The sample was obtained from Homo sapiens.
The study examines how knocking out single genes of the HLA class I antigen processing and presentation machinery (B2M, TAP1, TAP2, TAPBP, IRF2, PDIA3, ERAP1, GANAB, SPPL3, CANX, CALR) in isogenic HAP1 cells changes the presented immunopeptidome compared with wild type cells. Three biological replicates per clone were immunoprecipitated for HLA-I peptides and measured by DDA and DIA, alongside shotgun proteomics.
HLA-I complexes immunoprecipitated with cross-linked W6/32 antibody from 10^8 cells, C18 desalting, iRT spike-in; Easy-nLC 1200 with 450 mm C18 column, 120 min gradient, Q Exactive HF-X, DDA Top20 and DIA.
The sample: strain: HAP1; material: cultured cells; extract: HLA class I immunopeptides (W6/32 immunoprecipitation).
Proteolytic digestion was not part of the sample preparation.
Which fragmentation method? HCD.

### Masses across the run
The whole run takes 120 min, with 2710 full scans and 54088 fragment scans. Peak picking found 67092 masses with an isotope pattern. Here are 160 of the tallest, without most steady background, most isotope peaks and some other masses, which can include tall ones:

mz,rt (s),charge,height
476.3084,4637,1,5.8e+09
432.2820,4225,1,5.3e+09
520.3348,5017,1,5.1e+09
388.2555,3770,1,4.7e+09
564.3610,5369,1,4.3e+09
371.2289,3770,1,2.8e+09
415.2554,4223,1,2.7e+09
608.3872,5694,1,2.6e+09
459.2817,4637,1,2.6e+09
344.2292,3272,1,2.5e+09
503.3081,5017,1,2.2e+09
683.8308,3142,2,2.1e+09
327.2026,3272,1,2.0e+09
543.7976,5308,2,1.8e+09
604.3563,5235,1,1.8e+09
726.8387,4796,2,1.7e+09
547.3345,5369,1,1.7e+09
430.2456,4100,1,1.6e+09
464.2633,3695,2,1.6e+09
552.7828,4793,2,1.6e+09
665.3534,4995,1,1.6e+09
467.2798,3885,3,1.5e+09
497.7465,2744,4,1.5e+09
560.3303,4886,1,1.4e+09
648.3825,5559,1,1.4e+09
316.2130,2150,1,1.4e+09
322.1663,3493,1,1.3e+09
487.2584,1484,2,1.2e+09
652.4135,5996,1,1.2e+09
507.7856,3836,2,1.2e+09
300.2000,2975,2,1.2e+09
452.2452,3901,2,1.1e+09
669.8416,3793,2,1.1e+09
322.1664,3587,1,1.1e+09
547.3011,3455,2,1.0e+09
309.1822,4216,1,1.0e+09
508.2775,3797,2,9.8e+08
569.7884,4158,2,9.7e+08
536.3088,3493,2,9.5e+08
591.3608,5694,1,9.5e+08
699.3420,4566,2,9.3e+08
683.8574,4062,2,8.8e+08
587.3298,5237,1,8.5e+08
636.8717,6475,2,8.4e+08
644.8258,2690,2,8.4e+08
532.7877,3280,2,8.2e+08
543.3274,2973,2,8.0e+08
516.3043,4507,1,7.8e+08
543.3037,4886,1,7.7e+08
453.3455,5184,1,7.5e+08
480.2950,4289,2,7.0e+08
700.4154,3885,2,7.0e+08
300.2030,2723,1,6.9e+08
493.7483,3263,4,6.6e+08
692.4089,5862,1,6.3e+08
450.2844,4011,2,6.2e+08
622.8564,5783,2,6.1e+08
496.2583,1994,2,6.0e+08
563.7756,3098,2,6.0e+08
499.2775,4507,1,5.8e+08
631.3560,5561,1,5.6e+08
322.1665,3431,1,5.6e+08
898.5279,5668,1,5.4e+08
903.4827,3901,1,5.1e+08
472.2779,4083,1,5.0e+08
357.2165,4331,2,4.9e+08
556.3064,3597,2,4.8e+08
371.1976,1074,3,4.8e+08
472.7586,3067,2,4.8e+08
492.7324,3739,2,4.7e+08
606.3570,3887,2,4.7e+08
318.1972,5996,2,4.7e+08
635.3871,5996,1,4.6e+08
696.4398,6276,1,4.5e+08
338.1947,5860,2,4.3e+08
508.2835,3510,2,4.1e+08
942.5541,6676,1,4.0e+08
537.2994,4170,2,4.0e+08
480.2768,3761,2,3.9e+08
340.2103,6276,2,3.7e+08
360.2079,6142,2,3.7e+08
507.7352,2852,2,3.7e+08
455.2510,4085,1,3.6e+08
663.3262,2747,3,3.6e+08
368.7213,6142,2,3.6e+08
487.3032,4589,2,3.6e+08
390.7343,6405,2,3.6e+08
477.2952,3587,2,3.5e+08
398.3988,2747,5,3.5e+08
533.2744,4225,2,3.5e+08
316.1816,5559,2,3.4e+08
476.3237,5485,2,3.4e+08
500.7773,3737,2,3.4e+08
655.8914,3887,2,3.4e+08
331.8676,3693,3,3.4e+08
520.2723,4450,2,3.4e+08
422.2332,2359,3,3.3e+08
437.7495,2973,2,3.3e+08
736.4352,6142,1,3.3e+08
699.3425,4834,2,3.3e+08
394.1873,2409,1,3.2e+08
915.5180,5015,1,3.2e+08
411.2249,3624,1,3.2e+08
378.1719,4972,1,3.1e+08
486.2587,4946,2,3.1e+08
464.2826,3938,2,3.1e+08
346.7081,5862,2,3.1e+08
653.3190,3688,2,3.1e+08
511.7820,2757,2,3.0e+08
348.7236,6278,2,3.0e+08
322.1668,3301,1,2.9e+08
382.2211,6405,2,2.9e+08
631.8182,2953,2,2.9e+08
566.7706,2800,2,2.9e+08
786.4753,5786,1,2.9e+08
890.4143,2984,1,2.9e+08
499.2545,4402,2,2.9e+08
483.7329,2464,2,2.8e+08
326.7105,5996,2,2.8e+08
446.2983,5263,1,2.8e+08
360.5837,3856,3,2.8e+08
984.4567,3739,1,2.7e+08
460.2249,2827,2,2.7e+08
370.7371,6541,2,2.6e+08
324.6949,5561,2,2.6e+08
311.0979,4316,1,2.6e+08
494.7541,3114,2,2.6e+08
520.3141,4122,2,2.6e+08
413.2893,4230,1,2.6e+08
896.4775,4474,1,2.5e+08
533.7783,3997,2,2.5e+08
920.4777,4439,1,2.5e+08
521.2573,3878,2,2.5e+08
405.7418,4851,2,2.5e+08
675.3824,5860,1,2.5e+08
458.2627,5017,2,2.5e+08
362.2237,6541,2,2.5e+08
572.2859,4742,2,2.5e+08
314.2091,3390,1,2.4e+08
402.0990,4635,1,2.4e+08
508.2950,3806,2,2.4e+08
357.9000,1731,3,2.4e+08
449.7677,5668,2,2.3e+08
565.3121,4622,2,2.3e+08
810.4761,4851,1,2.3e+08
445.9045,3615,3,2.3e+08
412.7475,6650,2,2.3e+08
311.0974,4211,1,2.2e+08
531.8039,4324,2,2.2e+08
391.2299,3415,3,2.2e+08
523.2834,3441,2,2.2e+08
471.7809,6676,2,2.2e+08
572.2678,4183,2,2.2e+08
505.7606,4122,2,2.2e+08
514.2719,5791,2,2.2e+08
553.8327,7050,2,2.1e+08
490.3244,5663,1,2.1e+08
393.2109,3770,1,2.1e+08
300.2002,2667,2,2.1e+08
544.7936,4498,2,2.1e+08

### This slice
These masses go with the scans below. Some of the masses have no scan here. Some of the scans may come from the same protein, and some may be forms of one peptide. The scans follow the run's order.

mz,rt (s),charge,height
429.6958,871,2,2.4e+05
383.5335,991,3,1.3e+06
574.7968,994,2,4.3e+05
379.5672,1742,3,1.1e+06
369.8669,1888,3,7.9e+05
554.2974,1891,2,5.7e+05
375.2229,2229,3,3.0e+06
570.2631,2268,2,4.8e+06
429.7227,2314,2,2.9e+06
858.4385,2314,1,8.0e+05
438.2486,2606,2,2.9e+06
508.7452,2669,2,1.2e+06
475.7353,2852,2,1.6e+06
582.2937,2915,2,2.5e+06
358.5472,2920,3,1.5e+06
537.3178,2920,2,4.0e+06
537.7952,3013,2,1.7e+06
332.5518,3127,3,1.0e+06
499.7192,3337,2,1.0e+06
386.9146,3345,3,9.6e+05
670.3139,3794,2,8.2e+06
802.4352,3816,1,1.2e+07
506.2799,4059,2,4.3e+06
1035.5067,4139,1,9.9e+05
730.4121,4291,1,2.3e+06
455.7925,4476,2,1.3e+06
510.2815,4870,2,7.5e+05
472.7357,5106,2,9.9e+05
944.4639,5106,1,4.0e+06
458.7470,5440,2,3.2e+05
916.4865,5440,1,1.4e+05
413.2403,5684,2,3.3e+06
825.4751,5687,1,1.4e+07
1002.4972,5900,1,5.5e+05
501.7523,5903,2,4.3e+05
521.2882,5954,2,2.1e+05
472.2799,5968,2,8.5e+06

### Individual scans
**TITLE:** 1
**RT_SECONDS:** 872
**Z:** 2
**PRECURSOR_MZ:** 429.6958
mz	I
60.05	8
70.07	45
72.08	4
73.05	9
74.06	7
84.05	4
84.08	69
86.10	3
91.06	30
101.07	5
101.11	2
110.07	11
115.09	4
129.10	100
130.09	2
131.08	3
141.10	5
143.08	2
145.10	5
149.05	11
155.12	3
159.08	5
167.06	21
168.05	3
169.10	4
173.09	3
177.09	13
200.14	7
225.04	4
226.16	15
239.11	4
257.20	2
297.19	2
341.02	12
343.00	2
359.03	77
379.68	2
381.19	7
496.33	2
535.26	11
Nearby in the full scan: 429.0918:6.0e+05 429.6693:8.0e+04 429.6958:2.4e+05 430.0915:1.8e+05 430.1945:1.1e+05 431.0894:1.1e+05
Assignments:
ion	m/z
imm(P)	70.07
y_2	177.09
imm(H)	110.07
b_6	535.26
imm(S)	60.05
b_4	381.19
imm(T)	74.06
y_2-H2O	159.08
b_2	239.11
Leading candidate: HTAAPGM(+15.99)SA - 98%
Source protein: Oxysterol-binding protein 2 (OSBP2, Q969R2)

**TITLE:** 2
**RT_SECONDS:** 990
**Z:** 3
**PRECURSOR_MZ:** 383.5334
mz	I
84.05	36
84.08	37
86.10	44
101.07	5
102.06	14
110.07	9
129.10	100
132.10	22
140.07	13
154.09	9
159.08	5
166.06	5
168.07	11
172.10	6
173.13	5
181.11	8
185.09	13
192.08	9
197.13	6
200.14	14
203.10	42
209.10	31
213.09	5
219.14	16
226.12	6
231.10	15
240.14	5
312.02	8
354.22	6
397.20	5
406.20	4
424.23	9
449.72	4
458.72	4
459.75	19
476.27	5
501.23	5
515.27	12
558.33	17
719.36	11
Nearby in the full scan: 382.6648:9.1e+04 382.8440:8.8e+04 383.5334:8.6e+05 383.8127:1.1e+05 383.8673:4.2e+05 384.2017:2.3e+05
Assignments:
ion	m/z
imm(L/I)	86.10
a_2	203.10
imm(K-NH3)	84.08
imm(E-H2O)	84.05
y_1	132.10
y_8^2	459.75
y_2	219.14
b_2	231.10
imm(E)	102.06
y_9-H2O^2	515.27
y_6	719.36
y_7^2	424.23
b_2-H2O	213.09
internal-NEKE	501.23
y_4	476.27
Leading candidate: TEAKNEKESL - 99%
Source protein: Chromodomain-helicase-DNA-binding protein 6 (CHD6, Q8TD26)

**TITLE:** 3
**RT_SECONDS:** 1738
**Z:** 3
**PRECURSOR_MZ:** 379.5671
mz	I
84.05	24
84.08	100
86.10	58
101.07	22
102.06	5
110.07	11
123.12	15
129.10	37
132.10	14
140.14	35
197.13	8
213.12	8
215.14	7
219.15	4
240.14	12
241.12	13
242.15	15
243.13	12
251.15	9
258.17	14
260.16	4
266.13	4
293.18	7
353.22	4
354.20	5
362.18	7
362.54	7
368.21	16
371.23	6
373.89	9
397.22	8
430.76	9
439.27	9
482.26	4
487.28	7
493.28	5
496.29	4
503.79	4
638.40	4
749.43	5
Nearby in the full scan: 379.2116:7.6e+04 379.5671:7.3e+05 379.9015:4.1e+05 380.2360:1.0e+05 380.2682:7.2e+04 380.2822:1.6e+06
Assignments:
ion	m/z
imm(K-NH3)	84.08
imm(L/I)	86.10
imm(E-H2O)	84.05
imm(Q)	101.07
y_2-H2O	242.15
y_1	132.10
b_2-NH3	241.12
y_2-NH3	243.13
b_2-H2O	240.14
imm(H)	110.07
b_7-NH3^2	430.76
prec-NH3^3	373.89
b_7^2	439.27
y_3	397.22
b_3	371.23
b_3-NH3	354.20
y_6-NH3	749.43
y_4-NH3	493.28
imm(E)	102.06
y_8-NH3^2	496.29
b_4-NH3	482.26
b_3-H2O	353.22
y_5	638.40
y_2	260.16
Leading candidate: KELQKIHQL - 99%
Source protein: A-kinase anchor protein 9 (AKAP9, Q99996)

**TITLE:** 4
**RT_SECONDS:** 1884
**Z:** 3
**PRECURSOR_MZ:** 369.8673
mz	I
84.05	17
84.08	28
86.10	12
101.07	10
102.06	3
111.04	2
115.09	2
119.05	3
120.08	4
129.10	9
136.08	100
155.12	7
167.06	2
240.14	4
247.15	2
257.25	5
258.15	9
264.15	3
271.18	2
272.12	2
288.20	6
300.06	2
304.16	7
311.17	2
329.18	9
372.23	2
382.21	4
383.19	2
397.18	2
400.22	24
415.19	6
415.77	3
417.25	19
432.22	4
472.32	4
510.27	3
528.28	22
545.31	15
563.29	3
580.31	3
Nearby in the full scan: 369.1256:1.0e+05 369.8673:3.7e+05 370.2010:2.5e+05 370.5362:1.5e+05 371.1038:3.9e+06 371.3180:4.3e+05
Assignments:
ion	m/z
imm(Y)	136.08
imm(K-NH3)	84.08
b_4	400.22
y_4-NH3	528.28
y_3	417.25
imm(E-H2O)	84.05
y_4	545.31
imm(L/I)	86.10
imm(Q)	101.07
b_2	258.15
b_3	329.18
y_2	288.20
b_2-H2O	240.14
b_4-H2O	382.21
b_5	563.29
imm(E)	102.06
y_4-H2O^2	264.15
b_3-H2O	311.17
b_4-NH3	383.19
y_2-NH3	271.18
a_4	372.23
internal-EAA	272.12
Leading candidate: KEAAYQERL - 99%
Source protein: RNA-binding protein 25 (RBM25, P49756)

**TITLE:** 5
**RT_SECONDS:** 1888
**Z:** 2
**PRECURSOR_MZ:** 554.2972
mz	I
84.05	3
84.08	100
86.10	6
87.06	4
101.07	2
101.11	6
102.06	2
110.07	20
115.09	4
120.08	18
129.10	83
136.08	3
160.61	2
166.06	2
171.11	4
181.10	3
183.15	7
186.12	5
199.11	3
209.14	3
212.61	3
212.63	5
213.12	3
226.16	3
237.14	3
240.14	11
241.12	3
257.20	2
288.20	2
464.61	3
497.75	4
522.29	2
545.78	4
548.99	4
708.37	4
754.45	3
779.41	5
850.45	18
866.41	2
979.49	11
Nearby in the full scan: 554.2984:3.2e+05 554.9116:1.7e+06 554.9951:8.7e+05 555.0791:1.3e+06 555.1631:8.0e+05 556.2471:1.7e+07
Assignments:
ion	m/z
imm(K-NH3)	84.08
y_7	850.45
y_8	979.49
b_2-H2O	240.14
imm(L/I)	86.10
a_1	101.11
y_6	779.41
prec-NH3^2	545.78
y_5	708.37
imm(E-H2O)	84.05
b_2-NH3	241.12
imm(Y)	136.08
y_2	288.20
imm(E)	102.06
imm(Q)	101.07
Leading candidate: KEAAYQERL - 99%
Source protein: RNA-binding protein 25 (RBM25, P49756)

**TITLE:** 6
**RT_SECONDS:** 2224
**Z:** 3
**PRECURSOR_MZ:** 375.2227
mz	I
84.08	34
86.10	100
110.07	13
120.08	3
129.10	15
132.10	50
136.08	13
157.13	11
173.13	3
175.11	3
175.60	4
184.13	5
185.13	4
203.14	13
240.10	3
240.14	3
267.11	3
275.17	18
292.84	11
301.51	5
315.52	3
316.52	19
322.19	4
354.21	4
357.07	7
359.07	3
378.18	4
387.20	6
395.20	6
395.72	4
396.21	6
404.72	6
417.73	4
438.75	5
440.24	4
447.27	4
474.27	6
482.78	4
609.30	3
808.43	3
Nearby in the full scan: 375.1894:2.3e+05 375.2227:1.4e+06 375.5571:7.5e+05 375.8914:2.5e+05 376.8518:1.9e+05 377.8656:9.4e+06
Assignments:
ion	m/z
imm(L/I)	86.10
y_1	132.10
imm(K-NH3)	84.08
imm(H)	110.07
y_2	203.14
b_7-NH3^2	396.21
b_3	395.20
b_7^2	404.72
y_2-H2O	185.13
b_7-H2O^2	395.72
b_3-NH3	378.18
b_2-H2O	240.14
internal-EH	267.11
b_5	609.30
b_7	808.43
Leading candidate: KEHVDKAIAL - 99%
Source protein: Regulator of microtubule dynamics protein 3 (RMDN3, Q96TC7)

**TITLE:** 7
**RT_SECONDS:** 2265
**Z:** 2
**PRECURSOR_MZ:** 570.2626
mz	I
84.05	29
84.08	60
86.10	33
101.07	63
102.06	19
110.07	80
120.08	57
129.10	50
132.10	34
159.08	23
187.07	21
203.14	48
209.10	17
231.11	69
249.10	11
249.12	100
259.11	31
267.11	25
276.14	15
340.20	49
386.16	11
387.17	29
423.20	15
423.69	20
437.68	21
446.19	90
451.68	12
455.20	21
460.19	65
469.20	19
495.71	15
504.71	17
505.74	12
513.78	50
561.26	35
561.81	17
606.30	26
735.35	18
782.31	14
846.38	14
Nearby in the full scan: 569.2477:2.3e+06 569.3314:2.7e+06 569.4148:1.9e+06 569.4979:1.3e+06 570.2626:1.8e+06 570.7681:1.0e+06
Assignments:
ion	m/z
a_2	249.12
imm(H)	110.07
b_7-H2O^2	460.19
imm(Q)	101.07
imm(F)	120.08
y_3	340.20
y_2	203.14
prec-H2O^2	561.26
y_1	132.10
imm(L/I)	86.10
b_2-H2O	259.11
imm(E-H2O)	84.05
b_3-H2O	387.17
y_5	606.30
internal-EH	267.11
y_7-NH3^2	423.69
b_7^2	469.20
a_1	102.06
y_6	735.35
internal-HA	209.10
b_8^2	504.71
internal-FQ	276.14
b_8-H2O^2	495.71
y_7-H2O^2	423.20
b_6-H2O	782.31
y_7-NH3	846.38
y_8^2	505.74
Leading candidate: EFQEHEHAL - 99%
Source protein: RNA-binding protein 28 (RBM28, Q9NW13)

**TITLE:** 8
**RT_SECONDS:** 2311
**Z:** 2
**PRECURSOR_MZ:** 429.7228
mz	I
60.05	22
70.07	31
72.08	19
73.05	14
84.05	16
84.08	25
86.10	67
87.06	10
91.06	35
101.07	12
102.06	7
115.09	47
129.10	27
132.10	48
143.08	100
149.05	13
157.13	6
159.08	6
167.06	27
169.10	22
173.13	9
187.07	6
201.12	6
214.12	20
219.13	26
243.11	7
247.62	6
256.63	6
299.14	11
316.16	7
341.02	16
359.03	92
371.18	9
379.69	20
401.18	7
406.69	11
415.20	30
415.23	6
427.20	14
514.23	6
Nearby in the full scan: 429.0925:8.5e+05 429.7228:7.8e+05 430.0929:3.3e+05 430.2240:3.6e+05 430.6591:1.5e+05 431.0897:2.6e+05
Assignments:
ion	m/z
b_2	143.08
imm(L/I)	86.10
y_1	132.10
a_2	115.09
imm(P)	70.07
y_2	219.13
imm(S)	60.05
b_3	214.12
imm(Q-NH3)	84.05
internal-PSNQ	427.20
imm(Q)	101.07
internal-PSN	299.14
imm(N)	87.06
y_2-H2O	201.12
internal-PSNQS	514.23
Leading candidate: AAAPSNQSL - 75%; AAAGAGGSPSL - 25%
The fragments do not clearly separate these candidates.
Source protein: TOM1-like protein 1 (TOM1L1, O75674), if the peptide is right

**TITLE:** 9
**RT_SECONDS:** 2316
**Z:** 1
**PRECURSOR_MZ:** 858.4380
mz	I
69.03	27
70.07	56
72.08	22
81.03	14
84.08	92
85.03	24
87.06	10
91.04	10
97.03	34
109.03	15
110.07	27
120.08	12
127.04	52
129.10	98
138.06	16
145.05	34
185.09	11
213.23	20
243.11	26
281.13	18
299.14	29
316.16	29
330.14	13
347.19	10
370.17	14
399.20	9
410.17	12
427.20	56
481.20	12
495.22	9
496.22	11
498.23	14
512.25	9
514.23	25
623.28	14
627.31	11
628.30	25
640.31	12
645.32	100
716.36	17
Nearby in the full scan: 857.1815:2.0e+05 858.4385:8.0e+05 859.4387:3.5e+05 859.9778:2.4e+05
Assignments:
ion	m/z
y_6	645.32
imm(P)	70.07
internal-PSNQ	427.20
internal-PSN	299.14
y_6-NH3	628.30
internal-PSNQS	514.23
internal-PSN-H2O	281.13
y_7	716.36
b_7-NH3	623.28
internal-APSN	370.17
internal-SNQ	330.14
b_7	640.31
y_6-H2O	627.31
y_3	347.19
imm(N)	87.06
b_6	512.25
b_6-NH3	495.22
Leading candidate: AAAPSNQSL - 99%
Source protein: TOM1-like protein 1 (TOM1L1, O75674)

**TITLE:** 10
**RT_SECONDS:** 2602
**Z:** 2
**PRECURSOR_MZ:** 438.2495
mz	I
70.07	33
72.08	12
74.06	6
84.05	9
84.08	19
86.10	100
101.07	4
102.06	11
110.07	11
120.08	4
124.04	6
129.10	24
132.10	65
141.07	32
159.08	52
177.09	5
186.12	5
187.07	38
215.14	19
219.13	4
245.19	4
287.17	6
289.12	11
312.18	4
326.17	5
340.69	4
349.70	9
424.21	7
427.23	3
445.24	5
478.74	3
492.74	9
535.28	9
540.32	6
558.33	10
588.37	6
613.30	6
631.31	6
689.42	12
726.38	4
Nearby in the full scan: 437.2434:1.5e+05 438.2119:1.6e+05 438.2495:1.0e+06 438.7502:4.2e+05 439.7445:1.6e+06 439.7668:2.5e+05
Assignments:
ion	m/z
imm(L/I)	86.10
y_1	132.10
a_2	159.08
b_2	187.07
imm(K-NH3)	84.08
internal-TL	215.14
y_7	689.42
imm(E)	102.06
imm(E-H2O)	84.05
y_6	588.37
b_7-H2O	613.30
b_7	631.31
imm(T)	74.06
internal-TGK	287.17
internal-GK	186.12
y_2	245.19
b_8-H2O	726.38
Leading candidate: GETGKGTLL - 99%
Source protein: Rho guanine nucleotide exchange factor TIAM2 (TIAM2, Q8IVF5)

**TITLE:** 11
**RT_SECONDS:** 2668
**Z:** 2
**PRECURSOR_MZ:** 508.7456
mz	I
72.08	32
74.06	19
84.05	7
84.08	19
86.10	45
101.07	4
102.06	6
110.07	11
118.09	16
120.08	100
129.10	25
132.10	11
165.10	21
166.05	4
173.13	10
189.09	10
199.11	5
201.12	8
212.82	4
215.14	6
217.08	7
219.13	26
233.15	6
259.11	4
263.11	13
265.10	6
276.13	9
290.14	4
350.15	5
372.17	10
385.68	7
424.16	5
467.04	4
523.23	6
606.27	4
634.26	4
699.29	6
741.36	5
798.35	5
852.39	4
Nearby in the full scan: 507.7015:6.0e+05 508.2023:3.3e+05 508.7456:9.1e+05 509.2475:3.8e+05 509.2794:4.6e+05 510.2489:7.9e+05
Assignments:
ion	m/z
imm(F)	120.08
imm(V)	72.08
y_2	219.13
imm(T)	74.06
y_1	118.09
imm(H)	110.07
b_2	276.13
y_2-H2O	201.12
imm(Q-NH3)	84.05
b_6	699.29
y_7	741.36
b_6^2	350.15
b_7	798.35
internal-DNHG	424.16
b_2-NH3	259.11
y_8-NH3	852.39
imm(Q)	101.07
Leading candidate: FQDNHGVTV - 85%; other - 15%
Source protein: Rho guanine nucleotide exchange factor TIAM2 (TIAM2, Q8IVF5)

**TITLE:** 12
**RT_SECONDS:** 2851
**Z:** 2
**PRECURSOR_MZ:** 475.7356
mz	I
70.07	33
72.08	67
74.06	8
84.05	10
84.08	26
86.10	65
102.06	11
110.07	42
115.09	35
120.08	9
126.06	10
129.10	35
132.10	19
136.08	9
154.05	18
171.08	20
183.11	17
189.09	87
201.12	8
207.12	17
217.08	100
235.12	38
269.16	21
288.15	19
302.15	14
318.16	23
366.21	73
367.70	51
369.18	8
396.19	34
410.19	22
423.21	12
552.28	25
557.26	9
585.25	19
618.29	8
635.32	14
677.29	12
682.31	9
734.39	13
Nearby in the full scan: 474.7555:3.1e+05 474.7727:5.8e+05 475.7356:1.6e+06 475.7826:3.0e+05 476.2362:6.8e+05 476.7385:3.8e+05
Assignments:
ion	m/z
y_3	366.21
imm(L/I)	86.10
imm(H)	110.07
imm(P)	70.07
y_5	552.28
b_8^2	410.19
y_2	269.16
b_6	585.25
y_1	132.10
imm(E)	102.06
imm(E-H2O)	84.05
b_7	682.31
a_6	557.26
imm(T)	74.06
Leading candidate: PTAEGEPHL - 90%
Source protein: Transmembrane and coiled-coil domain-containing protein 4 (TMCO4, Q5TGY1)

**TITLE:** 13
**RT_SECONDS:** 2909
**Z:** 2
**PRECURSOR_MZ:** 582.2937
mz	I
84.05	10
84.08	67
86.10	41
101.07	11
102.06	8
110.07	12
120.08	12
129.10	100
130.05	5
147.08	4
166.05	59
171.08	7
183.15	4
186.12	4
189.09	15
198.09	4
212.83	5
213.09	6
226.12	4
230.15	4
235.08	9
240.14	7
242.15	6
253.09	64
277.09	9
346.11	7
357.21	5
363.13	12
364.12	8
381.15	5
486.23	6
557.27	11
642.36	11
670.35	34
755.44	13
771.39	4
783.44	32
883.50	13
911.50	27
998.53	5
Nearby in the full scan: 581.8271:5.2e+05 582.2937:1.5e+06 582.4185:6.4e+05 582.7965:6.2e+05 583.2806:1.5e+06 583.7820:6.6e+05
Assignments:
ion	m/z
y_2	253.09
y_1	166.05
imm(L/I)	86.10
b_6	670.35
b_7	783.44
b_8	911.50
y_2-CH4SO	189.09
a_7	755.44
a_8	883.50
y_3-H2O	363.13
b_5	557.27
a_6	642.36
imm(Q)	101.07
imm(E-H2O)	84.05
y_2-H2O	235.08
y_3-NH3	364.12
imm(E)	102.06
b_4	486.23
internal-LQ	242.15
y_3	381.15
b_9	998.53
Leading candidate: REAEALLQSM(+15.99) - 99%
Source protein: Cytoplasmic dynein 1 intermediate chain 2 (DYNC1I2, Q13409)

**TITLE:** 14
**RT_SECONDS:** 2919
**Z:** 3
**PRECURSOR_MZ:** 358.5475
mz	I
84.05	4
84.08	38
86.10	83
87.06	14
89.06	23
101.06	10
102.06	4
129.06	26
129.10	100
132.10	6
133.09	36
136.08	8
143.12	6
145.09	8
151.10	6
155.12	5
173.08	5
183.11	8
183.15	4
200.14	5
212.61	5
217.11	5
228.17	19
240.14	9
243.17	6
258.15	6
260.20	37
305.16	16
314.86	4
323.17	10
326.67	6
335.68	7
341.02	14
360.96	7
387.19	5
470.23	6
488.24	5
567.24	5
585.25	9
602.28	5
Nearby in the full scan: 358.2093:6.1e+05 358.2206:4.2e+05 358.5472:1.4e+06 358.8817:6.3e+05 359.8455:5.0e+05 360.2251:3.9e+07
Assignments:
ion	m/z
imm(L/I)	86.10
imm(K-NH3)	84.08
y_2	260.20
imm(N)	87.06
b_5-NH3	585.25
b_2-H2O	240.14
b_4-H2O	470.23
y_1	132.10
y_2-NH3	243.17
b_2	258.15
b_3	387.19
b_5	602.28
b_4	488.24
imm(E-H2O)	84.05
imm(E)	102.06
Leading candidate: KEETNIVKL - 99%
Source protein: A-kinase anchor protein 9 (AKAP9, Q99996)

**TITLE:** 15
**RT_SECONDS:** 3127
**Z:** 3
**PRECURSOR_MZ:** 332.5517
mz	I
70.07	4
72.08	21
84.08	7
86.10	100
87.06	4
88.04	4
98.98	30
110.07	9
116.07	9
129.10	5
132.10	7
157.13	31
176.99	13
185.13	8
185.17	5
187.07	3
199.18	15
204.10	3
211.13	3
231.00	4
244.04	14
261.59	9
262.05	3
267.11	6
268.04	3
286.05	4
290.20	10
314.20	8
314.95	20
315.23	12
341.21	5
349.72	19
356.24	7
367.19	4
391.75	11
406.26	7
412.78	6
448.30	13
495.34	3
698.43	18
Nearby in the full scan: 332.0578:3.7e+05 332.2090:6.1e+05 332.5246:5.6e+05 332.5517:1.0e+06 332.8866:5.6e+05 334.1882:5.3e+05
Assignments:
ion	m/z
imm(L/I)	86.10
a_2	157.13
imm(V)	72.08
y_6^2	349.72
y_6	698.43
y_1	116.07
b_2	185.13
y_5^2	314.20
imm(K-NH3)	84.08
y_7^2	406.26
y_6-NH3^2	341.21
imm(P)	70.07
Leading candidate: ALLAQKVRP - 75%; other - 25%
Source protein: PRAME family member 12 (PRAMEF12, O95522), if the peptide is right

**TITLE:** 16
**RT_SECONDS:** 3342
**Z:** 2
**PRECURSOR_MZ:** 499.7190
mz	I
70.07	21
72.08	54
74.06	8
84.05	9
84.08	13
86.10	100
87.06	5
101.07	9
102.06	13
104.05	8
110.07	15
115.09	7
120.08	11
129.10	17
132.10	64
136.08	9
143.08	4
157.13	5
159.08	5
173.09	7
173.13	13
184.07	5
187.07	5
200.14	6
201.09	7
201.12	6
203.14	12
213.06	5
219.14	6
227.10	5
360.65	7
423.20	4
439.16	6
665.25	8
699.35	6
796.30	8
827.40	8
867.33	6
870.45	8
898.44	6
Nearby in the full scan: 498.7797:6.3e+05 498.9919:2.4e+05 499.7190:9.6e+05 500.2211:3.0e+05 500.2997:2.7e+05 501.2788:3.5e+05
Assignments:
ion	m/z
imm(L/I)	86.10
y_1	132.10
imm(P)	70.07
imm(H)	110.07
imm(E)	102.06
y_2	203.14
imm(E-H2O)	84.05
b_7	796.30
imm(M)	104.05
b_6	665.25
b_4	439.16
b_8	867.33
a_2	159.08
b_2	187.07
internal-PE	227.10
Leading candidate: GEDHPEMAL - 99%
Source protein: Clustered mitochondria protein homolog (CLUH, O75153)

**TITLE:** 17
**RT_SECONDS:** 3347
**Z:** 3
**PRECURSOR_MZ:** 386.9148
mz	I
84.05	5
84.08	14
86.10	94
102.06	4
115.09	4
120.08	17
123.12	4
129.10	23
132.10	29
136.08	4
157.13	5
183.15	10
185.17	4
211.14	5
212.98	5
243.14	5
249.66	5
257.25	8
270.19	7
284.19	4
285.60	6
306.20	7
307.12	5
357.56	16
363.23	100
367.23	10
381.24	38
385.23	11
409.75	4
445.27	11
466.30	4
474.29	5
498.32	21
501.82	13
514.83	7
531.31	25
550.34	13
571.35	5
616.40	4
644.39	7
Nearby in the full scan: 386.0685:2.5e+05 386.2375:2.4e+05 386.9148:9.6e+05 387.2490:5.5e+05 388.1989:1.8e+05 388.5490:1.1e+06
Assignments:
ion	m/z
imm(L/I)	86.10
prec-NH3^3	381.24
b_5	531.31
y_4-NH3	498.32
imm(F)	120.08
y_9^2	501.82
y_8^2	445.27
y_3-NH3	385.23
b_2	270.19
b_6	644.39
y_5-NH3^2	306.20
b_4	474.29
y_4-NH3^2	249.66
a_6	616.40
Leading candidate: RLFGGLLRRA - 99%
Source protein: Cartilage-associated protein (CRTAP, O75718)

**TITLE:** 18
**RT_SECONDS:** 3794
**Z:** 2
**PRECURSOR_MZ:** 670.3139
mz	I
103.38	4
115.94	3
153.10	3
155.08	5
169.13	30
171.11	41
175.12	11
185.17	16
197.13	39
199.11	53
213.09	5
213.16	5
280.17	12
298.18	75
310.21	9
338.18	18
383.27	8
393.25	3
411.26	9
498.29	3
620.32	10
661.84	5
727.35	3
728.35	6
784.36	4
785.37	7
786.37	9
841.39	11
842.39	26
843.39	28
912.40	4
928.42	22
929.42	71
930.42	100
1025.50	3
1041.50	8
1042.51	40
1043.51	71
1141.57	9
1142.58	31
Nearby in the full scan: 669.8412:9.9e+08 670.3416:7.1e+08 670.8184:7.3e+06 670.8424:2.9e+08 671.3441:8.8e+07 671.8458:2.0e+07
Assignments: no assignments
Leading candidate: no peptide assigned

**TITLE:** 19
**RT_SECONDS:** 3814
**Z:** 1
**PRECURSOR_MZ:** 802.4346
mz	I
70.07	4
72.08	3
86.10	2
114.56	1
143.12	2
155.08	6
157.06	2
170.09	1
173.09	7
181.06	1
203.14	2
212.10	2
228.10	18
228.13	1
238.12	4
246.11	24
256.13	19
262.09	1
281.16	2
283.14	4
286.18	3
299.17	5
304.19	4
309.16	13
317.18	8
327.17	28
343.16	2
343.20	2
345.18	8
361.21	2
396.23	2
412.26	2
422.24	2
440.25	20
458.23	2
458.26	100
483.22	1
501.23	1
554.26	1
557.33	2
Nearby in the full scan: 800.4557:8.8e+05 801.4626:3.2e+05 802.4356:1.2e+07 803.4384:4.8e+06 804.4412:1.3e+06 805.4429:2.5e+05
Assignments:
ion	m/z
y_5	458.26
b_4-H2O	327.17
b_3	246.11
y_5-H2O	440.25
internal-PGT	256.13
b_4	345.18
a_4	317.18
internal-TA	173.09
internal-PG	155.08
imm(P)	70.07
internal-PGT-H2O	238.12
y_3	304.19
y_3-H2O	286.18
imm(V)	72.08
y_6	557.33
y_4	361.21
y_4-H2O	343.20
y_2	203.14
imm(L/I)	86.10
Leading candidate: SSAVPGTAL - 99%
Source protein: Helicase ARIP4 (RAD54L2, Q9Y4B4)

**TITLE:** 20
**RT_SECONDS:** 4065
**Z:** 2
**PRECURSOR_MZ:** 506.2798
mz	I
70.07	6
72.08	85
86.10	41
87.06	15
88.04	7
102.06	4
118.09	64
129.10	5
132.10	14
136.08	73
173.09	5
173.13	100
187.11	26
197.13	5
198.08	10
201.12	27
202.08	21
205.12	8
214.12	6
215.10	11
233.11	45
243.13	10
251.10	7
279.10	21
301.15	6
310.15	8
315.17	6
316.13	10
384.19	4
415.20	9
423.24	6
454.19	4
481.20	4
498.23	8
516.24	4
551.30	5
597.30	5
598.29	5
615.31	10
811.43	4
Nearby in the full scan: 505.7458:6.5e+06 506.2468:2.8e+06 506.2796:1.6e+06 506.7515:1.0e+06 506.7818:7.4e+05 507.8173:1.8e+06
Assignments:
ion	m/z
a_2	173.13
imm(L/I)	86.10
b_2	201.12
y_1	132.10
y_2-H2O	243.13
internal-ATH	310.15
internal-LATH	423.24
imm(E)	102.06
y_7	811.43
Leading candidate: SLATHLQEL - 40%; TVPVAGNPAVS - 5%; other - 55%
The fragments do not clearly separate these candidates.
Source protein: Bargin (BARGIN, Q6ZT62) (or a close relative), if the peptide is right

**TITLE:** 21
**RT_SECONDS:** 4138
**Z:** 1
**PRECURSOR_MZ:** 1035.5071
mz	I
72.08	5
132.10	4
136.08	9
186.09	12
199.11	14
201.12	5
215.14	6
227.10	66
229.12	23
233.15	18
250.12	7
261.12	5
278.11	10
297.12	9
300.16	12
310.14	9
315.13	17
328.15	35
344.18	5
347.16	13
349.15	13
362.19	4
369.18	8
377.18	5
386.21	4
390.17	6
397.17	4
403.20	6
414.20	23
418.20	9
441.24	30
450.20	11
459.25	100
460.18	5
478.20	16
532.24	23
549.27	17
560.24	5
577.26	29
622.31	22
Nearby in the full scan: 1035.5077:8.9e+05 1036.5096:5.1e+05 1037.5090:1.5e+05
Assignments:
ion	m/z
y_4	459.25
internal-PE	227.10
internal-PET	328.15
y_4-H2O	441.24
b_5	577.26
b_2	229.12
b_4	414.20
y_5	622.31
y_2	233.15
internal-EAN	315.13
a_5	549.27
internal-EANY	478.20
internal-PE-CO	199.11
internal-ANY	349.15
b_3	300.16
internal-AN	186.09
internal-NY	278.11
internal-PET-H2O	310.14
imm(Y)	136.08
internal-EAN-H2O	297.12
internal-NY-CO	250.12
internal-YPE	390.17
y_2-H2O	215.14
b_5-NH3	560.24
y_3-H2O	344.18
imm(V)	72.08
a_2	201.12
internal-YP	261.12
y_1	132.10
b_4-NH3	397.17
y_3	362.19
a_4	386.21
Leading candidate: VEANYPETL - 99%
Source protein: SEC14-like protein 1 (SEC14L1, Q92503)

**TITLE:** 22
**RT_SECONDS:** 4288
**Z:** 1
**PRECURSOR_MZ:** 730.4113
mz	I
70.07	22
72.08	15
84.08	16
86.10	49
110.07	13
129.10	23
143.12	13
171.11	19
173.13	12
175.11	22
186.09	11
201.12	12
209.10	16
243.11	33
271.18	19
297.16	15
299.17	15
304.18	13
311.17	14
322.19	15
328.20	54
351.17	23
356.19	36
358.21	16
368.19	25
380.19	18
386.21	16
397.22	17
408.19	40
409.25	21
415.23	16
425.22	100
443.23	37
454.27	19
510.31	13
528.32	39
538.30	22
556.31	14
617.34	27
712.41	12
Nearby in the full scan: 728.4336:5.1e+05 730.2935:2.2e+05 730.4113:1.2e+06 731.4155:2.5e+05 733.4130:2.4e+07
Assignments:
ion	m/z
b_6-H2O	425.22
imm(L/I)	86.10
a_7	528.32
b_6	443.23
internal-GGAG	243.11
b_5-H2O	368.19
b_7-H2O	538.30
y_2	175.11
a_5	358.21
b_5	386.21
a_6	415.23
imm(V)	72.08
b_4-H2O	297.16
internal-LGGA	299.17
b_7	556.31
a_2	173.13
b_2	201.12
prec-H2O	712.41
internal-GGA	186.09
Leading candidate: SLGGAGIGV - 98%
Source protein: Mastermind-like protein 3 (MAML3, Q96JK9)

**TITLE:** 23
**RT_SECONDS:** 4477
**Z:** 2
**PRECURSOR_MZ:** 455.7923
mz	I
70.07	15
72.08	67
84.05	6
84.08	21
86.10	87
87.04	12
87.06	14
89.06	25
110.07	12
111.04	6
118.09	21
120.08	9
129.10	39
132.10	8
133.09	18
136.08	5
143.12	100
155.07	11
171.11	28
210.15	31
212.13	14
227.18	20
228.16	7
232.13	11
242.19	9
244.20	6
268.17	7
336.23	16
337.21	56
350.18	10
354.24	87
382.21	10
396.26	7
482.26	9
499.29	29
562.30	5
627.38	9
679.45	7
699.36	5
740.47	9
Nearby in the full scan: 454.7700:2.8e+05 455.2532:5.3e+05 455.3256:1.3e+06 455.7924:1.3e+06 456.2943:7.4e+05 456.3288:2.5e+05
Assignments:
ion	m/z
a_2	143.12
imm(L/I)	86.10
imm(V)	72.08
y_5	499.29
b_2	171.11
imm(K-NH3)	84.08
y_1	118.09
internal-LL	227.18
imm(P)	70.07
imm(N)	87.06
y_2	232.13
internal-PGLN	382.21
internal-LK	242.19
y_6	627.38
y_7	740.47
y_5-NH3	482.26
internal-LKPG	396.26
internal-PGL	268.17
b_7	679.45
Leading candidate: GLLKPGLNV - 99%
Source protein: Probable rRNA-processing protein EBP2 (EBNA1BP2, Q99848)

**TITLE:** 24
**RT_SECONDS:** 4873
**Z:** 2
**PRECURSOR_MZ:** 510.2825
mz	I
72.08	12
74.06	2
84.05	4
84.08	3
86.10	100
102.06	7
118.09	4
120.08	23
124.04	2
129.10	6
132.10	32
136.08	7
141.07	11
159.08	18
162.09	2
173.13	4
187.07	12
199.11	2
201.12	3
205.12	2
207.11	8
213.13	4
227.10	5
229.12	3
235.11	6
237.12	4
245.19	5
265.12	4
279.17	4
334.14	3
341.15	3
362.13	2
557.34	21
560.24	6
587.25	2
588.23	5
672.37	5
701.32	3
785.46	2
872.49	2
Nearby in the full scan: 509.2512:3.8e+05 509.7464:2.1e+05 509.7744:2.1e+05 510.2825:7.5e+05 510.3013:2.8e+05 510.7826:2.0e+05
Assignments:
ion	m/z
imm(L/I)	86.10
y_1	132.10
imm(F)	120.08
y_5	557.34
a_2	207.11
b_2	235.11
y_6	672.37
internal-SI-CO	173.13
y_5^2	279.17
internal-SI	201.12
internal-ID	229.12
y_8	872.49
y_7	785.46
imm(T)	74.06
Leading candidate: FSIDPARTL - 99%
Source protein: Bargin (BARGIN, Q6ZT62) (or a close relative)

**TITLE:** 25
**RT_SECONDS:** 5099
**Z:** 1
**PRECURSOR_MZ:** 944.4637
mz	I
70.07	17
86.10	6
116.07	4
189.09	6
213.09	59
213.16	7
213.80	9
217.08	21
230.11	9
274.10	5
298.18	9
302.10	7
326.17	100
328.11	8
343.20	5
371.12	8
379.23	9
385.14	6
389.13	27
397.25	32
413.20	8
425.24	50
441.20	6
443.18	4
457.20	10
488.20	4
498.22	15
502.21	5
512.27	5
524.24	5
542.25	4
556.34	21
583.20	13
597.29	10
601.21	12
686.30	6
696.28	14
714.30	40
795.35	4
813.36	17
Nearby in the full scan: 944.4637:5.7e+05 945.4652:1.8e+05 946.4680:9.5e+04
Assignments:
ion	m/z
internal-PDL	326.17
internal-PDLV	425.24
b_7	714.30
b_4	389.13
b_2	217.08
y_5	556.34
b_8	813.36
imm(P)	70.07
b_7-H2O	696.28
b_6-H2O	583.20
b_6	601.21
internal-DPD	328.11
b_4-H2O	371.12
internal-EGD	302.10
y_2-H2O	213.16
a_2	189.09
internal-DPDL	441.20
internal-GDPD	385.14
a_7	686.30
imm(L/I)	86.10
b_3	274.10
b_8-H2O	795.35
Leading candidate: SEGDPDLVL - 99%
Source protein: Probable ATP-dependent RNA helicase DHX35 (DHX35, Q9H5Z1)

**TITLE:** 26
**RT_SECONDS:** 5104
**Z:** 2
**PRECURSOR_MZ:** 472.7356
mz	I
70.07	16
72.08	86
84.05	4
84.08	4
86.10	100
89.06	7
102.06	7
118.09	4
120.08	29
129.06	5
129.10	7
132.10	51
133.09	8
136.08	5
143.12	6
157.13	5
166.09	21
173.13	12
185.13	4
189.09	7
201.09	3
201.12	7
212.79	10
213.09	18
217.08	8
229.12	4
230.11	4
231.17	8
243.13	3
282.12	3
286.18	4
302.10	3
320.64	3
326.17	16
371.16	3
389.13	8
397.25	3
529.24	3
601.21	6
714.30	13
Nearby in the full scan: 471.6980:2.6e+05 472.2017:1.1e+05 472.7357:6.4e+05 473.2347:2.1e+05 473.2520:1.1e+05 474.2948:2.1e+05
The same neutral mass as scan 25, in a different charge state and at about the same time. The peaks in common include scan 25's b_2, b_4, b_6 and b_7.
Assignments:
ion	m/z
imm(L/I)	86.10
imm(V)	72.08
y_1	132.10
internal-DP	213.09
imm(P)	70.07
internal-PDL	326.17
b_7	714.30
b_4	389.13
b_2	217.08
y_2	231.17
a_2	189.09
internal-DL-CO	201.12
imm(E)	102.06
b_6	601.21
internal-DL	229.12
imm(E-H2O)	84.05
Leading candidate: SEGDPDLVL - 98%
Source protein: Probable ATP-dependent RNA helicase DHX35 (DHX35, Q9H5Z1)

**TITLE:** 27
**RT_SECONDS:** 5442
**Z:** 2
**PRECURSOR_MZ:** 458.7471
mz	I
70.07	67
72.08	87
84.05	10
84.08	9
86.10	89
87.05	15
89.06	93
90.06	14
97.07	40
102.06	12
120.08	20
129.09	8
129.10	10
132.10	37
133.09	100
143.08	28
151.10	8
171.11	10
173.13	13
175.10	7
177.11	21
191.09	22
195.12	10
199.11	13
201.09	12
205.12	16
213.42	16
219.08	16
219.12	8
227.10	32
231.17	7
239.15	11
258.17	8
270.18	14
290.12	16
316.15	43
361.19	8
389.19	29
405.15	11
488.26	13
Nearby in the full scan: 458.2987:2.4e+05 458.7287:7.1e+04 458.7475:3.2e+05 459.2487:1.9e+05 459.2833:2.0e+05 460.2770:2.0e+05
Assignments:
ion	m/z
imm(L/I)	86.10
imm(V)	72.08
imm(P)	70.07
y_3	316.15
internal-PE	227.10
b_4	389.19
a_2	191.09
b_2	219.08
b_3	290.12
y_1	90.06
internal-AVV	270.18
internal-PE-CO	199.11
b_5	488.26
imm(E)	102.06
y_2-H2O	201.09
internal-AV	171.11
imm(E-H2O)	84.05
a_4	361.19
Leading candidate: SMAVVIPEA - 98%
Source protein: SEC14-like protein 1 (SEC14L1, Q92503)

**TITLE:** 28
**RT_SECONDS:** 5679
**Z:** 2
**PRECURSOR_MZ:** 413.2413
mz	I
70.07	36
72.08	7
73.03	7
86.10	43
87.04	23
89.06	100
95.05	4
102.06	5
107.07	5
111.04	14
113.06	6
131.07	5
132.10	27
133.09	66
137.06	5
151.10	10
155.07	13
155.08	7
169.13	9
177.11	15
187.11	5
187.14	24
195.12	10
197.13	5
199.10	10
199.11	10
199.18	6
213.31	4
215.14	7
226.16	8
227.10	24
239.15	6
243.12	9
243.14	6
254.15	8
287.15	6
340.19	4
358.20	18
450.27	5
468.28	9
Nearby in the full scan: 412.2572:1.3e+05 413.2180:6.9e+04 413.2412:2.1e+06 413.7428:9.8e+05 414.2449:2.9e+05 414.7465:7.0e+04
Assignments:
ion	m/z
imm(L/I)	86.10
imm(P)	70.07
y_1	132.10
a_2	187.14
y_3	358.20
b_5	468.28
b_3-H2O	254.15
imm(V)	72.08
b_2	215.14
y_2-H2O	243.14
b_5-H2O	450.27
imm(E)	102.06
b_2-H2O	197.13
y_3-H2O	340.19
Leading candidate: TLGPVPEI - 90%
Source protein: Probable rRNA-processing protein EBP2 (EBNA1BP2, Q99848)

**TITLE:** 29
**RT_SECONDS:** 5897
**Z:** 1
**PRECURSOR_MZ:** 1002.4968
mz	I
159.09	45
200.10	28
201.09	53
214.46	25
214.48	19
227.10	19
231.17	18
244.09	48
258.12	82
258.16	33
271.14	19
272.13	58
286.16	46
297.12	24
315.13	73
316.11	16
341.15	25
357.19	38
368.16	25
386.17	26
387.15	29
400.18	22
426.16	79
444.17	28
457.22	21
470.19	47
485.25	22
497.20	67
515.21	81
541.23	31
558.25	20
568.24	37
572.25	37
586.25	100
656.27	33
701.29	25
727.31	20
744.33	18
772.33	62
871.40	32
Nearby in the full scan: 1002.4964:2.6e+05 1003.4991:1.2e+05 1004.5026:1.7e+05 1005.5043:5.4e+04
Assignments:
ion	m/z
b_7	586.25
internal-AW	258.12
b_6	515.21
b_5-H2O	426.16
internal-ADGA	315.13
b_6-H2O	497.20
b_8	772.33
b_3	272.13
b_2	201.09
internal-ADG	244.09
internal-WV	286.16
imm(W)	159.09
internal-AWV	357.19
b_7-H2O	568.24
internal-WV-CO	258.16
b_9	871.40
b_4	387.15
internal-GAA	200.10
b_5	444.17
a_7	558.25
a_8	744.33
y_2	231.17
internal-EAD	316.11
Leading candidate: AEADGAAWVL - 99%
Source protein: Programmed cell death protein 7 (PDCD7, Q8N8D1)

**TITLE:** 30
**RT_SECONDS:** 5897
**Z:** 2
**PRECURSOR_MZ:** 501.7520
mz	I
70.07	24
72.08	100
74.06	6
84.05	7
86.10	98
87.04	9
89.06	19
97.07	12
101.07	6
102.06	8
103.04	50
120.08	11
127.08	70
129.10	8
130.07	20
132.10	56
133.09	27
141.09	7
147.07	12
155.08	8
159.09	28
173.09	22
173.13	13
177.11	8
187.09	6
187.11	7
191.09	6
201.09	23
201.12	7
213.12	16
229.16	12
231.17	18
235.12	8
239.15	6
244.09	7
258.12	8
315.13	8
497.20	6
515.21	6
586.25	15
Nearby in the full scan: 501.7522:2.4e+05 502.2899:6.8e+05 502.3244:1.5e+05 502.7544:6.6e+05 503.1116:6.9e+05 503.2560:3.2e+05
Same neutral mass as scan 29, at another charge and at about the same time. Recurring here: scan 29's b_2, b_6, b_7 and y_2.
Assignments:
ion	m/z
imm(V)	72.08
imm(L/I)	86.10
y_1	132.10
imm(W)	159.09
b_2	201.09
a_2	173.09
y_2	231.17
b_7	586.25
internal-AW	258.12
imm(E)	102.06
internal-ADGA	315.13
internal-ADG	244.09
imm(E-H2O)	84.05
b_6-H2O	497.20
b_6	515.21
Leading candidate: AEADGAAWVL - 99%
Source protein: Programmed cell death protein 7 (PDCD7, Q8N8D1)

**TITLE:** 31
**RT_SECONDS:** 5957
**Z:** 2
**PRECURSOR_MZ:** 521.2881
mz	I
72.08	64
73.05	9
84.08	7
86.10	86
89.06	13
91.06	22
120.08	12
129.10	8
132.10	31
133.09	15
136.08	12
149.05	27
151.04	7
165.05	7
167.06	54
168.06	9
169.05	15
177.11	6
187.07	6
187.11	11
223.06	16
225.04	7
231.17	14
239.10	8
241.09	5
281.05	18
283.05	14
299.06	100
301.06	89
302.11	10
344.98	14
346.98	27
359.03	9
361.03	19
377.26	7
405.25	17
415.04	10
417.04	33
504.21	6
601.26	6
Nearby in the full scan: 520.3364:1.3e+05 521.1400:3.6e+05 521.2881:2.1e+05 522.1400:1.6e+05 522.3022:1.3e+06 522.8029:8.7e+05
Assignments:
ion	m/z
imm(L/I)	86.10
imm(V)	72.08
y_1	132.10
internal-PPPI	405.25
y_2	231.17
imm(Y)	136.08
b_4	504.21
b_5	601.26
Leading candidate: YENPPPIVL - 98%
Source protein: Ras-associating and dilute domain-containing protein (RADIL, Q96JH8)

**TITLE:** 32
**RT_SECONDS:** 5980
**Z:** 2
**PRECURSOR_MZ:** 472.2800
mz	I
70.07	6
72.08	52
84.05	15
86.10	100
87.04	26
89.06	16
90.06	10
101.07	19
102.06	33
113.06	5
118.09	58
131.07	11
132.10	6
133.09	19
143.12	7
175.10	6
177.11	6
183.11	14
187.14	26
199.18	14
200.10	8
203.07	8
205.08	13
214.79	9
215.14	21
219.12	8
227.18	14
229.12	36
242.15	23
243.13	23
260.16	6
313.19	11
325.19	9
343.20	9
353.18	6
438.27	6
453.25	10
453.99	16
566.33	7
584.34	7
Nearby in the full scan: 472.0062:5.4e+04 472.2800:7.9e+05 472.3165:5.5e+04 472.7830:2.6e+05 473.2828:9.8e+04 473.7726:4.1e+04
Assignments:
ion	m/z
imm(L/I)	86.10
y_1	118.09
imm(V)	72.08
y_2-H2O	229.12
imm(E)	102.06
a_2	187.14
internal-LE	243.13
internal-LQ	242.15
b_2	215.14
imm(Q)	101.07
imm(E-H2O)	84.05
internal-IL-CO	199.18
internal-IL	227.18
internal-LQA	313.19
b_5-H2O	453.25
b_3-H2O	325.19
b_3	343.20
internal-QA	200.10
b_6	584.34
b_6-H2O	566.33
Leading candidate: TLQAGILEV - 80%; other - 20%
Source protein: Chromodomain-helicase-DNA-binding protein 6 (CHD6, Q8TD26), if the peptide is right

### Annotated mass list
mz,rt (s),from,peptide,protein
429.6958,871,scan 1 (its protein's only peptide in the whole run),HTAAPGM(+15.99)SA,OSBP2 (rests on one peptide)
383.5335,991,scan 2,TEAKNEKESL,CHD6
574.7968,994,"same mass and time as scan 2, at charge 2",TEAKNEKESL,CHD6
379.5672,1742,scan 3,KELQKIHQL,AKAP9
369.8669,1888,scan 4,KEAAYQERL,RBM25
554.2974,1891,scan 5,KEAAYQERL,RBM25
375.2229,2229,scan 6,KEHVDKAIAL,RMDN3
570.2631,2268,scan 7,EFQEHEHAL,RBM28
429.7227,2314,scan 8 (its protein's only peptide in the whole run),AAAPSNQSL (uncertain),"TOM1L1, if the peptide is right (rests on one peptide)"
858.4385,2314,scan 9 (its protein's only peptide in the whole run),AAAPSNQSL,TOM1L1 (rests on one peptide)
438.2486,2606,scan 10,GETGKGTLL,TIAM2
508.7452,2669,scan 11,FQDNHGVTV,TIAM2
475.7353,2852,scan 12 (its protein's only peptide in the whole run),PTAEGEPHL,TMCO4 (rests on one peptide)
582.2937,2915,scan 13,REAEALLQSM(+15.99),DYNC1I2
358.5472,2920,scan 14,KEETNIVKL,AKAP9
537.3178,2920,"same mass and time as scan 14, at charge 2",KEETNIVKL,AKAP9
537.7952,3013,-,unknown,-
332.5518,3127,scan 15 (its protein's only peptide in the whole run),ALLAQKVRP (uncertain),"PRAMEF12, if the peptide is right (rests on one peptide)"
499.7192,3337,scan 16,GEDHPEMAL,CLUH
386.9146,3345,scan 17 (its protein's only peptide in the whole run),RLFGGLLRRA,CRTAP (rests on one peptide)
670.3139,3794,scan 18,unknown,-
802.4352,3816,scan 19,SSAVPGTAL,RAD54L2
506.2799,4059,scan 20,SLATHLQEL (only a guess),"BARGIN (or a close relative), if the peptide is right"
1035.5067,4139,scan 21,VEANYPETL,SEC14L1
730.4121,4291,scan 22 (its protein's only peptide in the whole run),SLGGAGIGV,MAML3 (rests on one peptide)
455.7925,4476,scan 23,GLLKPGLNV,EBNA1BP2
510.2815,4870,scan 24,FSIDPARTL,BARGIN (or a close relative)
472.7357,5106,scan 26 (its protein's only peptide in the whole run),SEGDPDLVL,DHX35 (rests on one peptide)
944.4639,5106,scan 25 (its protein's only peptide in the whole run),SEGDPDLVL,DHX35 (rests on one peptide)
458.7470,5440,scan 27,SMAVVIPEA,SEC14L1
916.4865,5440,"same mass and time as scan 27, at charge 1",SMAVVIPEA,SEC14L1
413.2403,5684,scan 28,TLGPVPEI,EBNA1BP2
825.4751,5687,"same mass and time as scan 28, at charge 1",TLGPVPEI,EBNA1BP2
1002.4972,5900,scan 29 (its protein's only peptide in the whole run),AEADGAAWVL,PDCD7 (rests on one peptide)
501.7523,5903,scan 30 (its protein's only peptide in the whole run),AEADGAAWVL,PDCD7 (rests on one peptide)
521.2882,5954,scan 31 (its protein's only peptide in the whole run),YENPPPIVL,RADIL (rests on one peptide)
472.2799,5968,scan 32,TLQAGILEV (uncertain),"CHD6, if the peptide is right"

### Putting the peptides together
- Scans 3 and 14: 2 peptides of A-kinase anchor protein 9 (AKAP9, Q99996). These scans cover residues 1159-1167 and 1423-1431 of its 3907 residues.
- Scans 10 and 11: 2 peptides of Rho guanine nucleotide exchange factor TIAM2 (TIAM2, Q8IVF5). These scans cover residues 816-824 and 1508-1516 of its 1701 residues.
- Scans 21 and 27: 2 peptides of SEC14-like protein 1 (SEC14L1, Q92503). These scans cover residues 203-211 and 421-429 of its 715 residues.
- Scans 23 and 28: 2 peptides of Probable rRNA-processing protein EBP2 (EBNA1BP2, Q99848). These scans cover residues 30-38 and 73-80 of its 306 residues.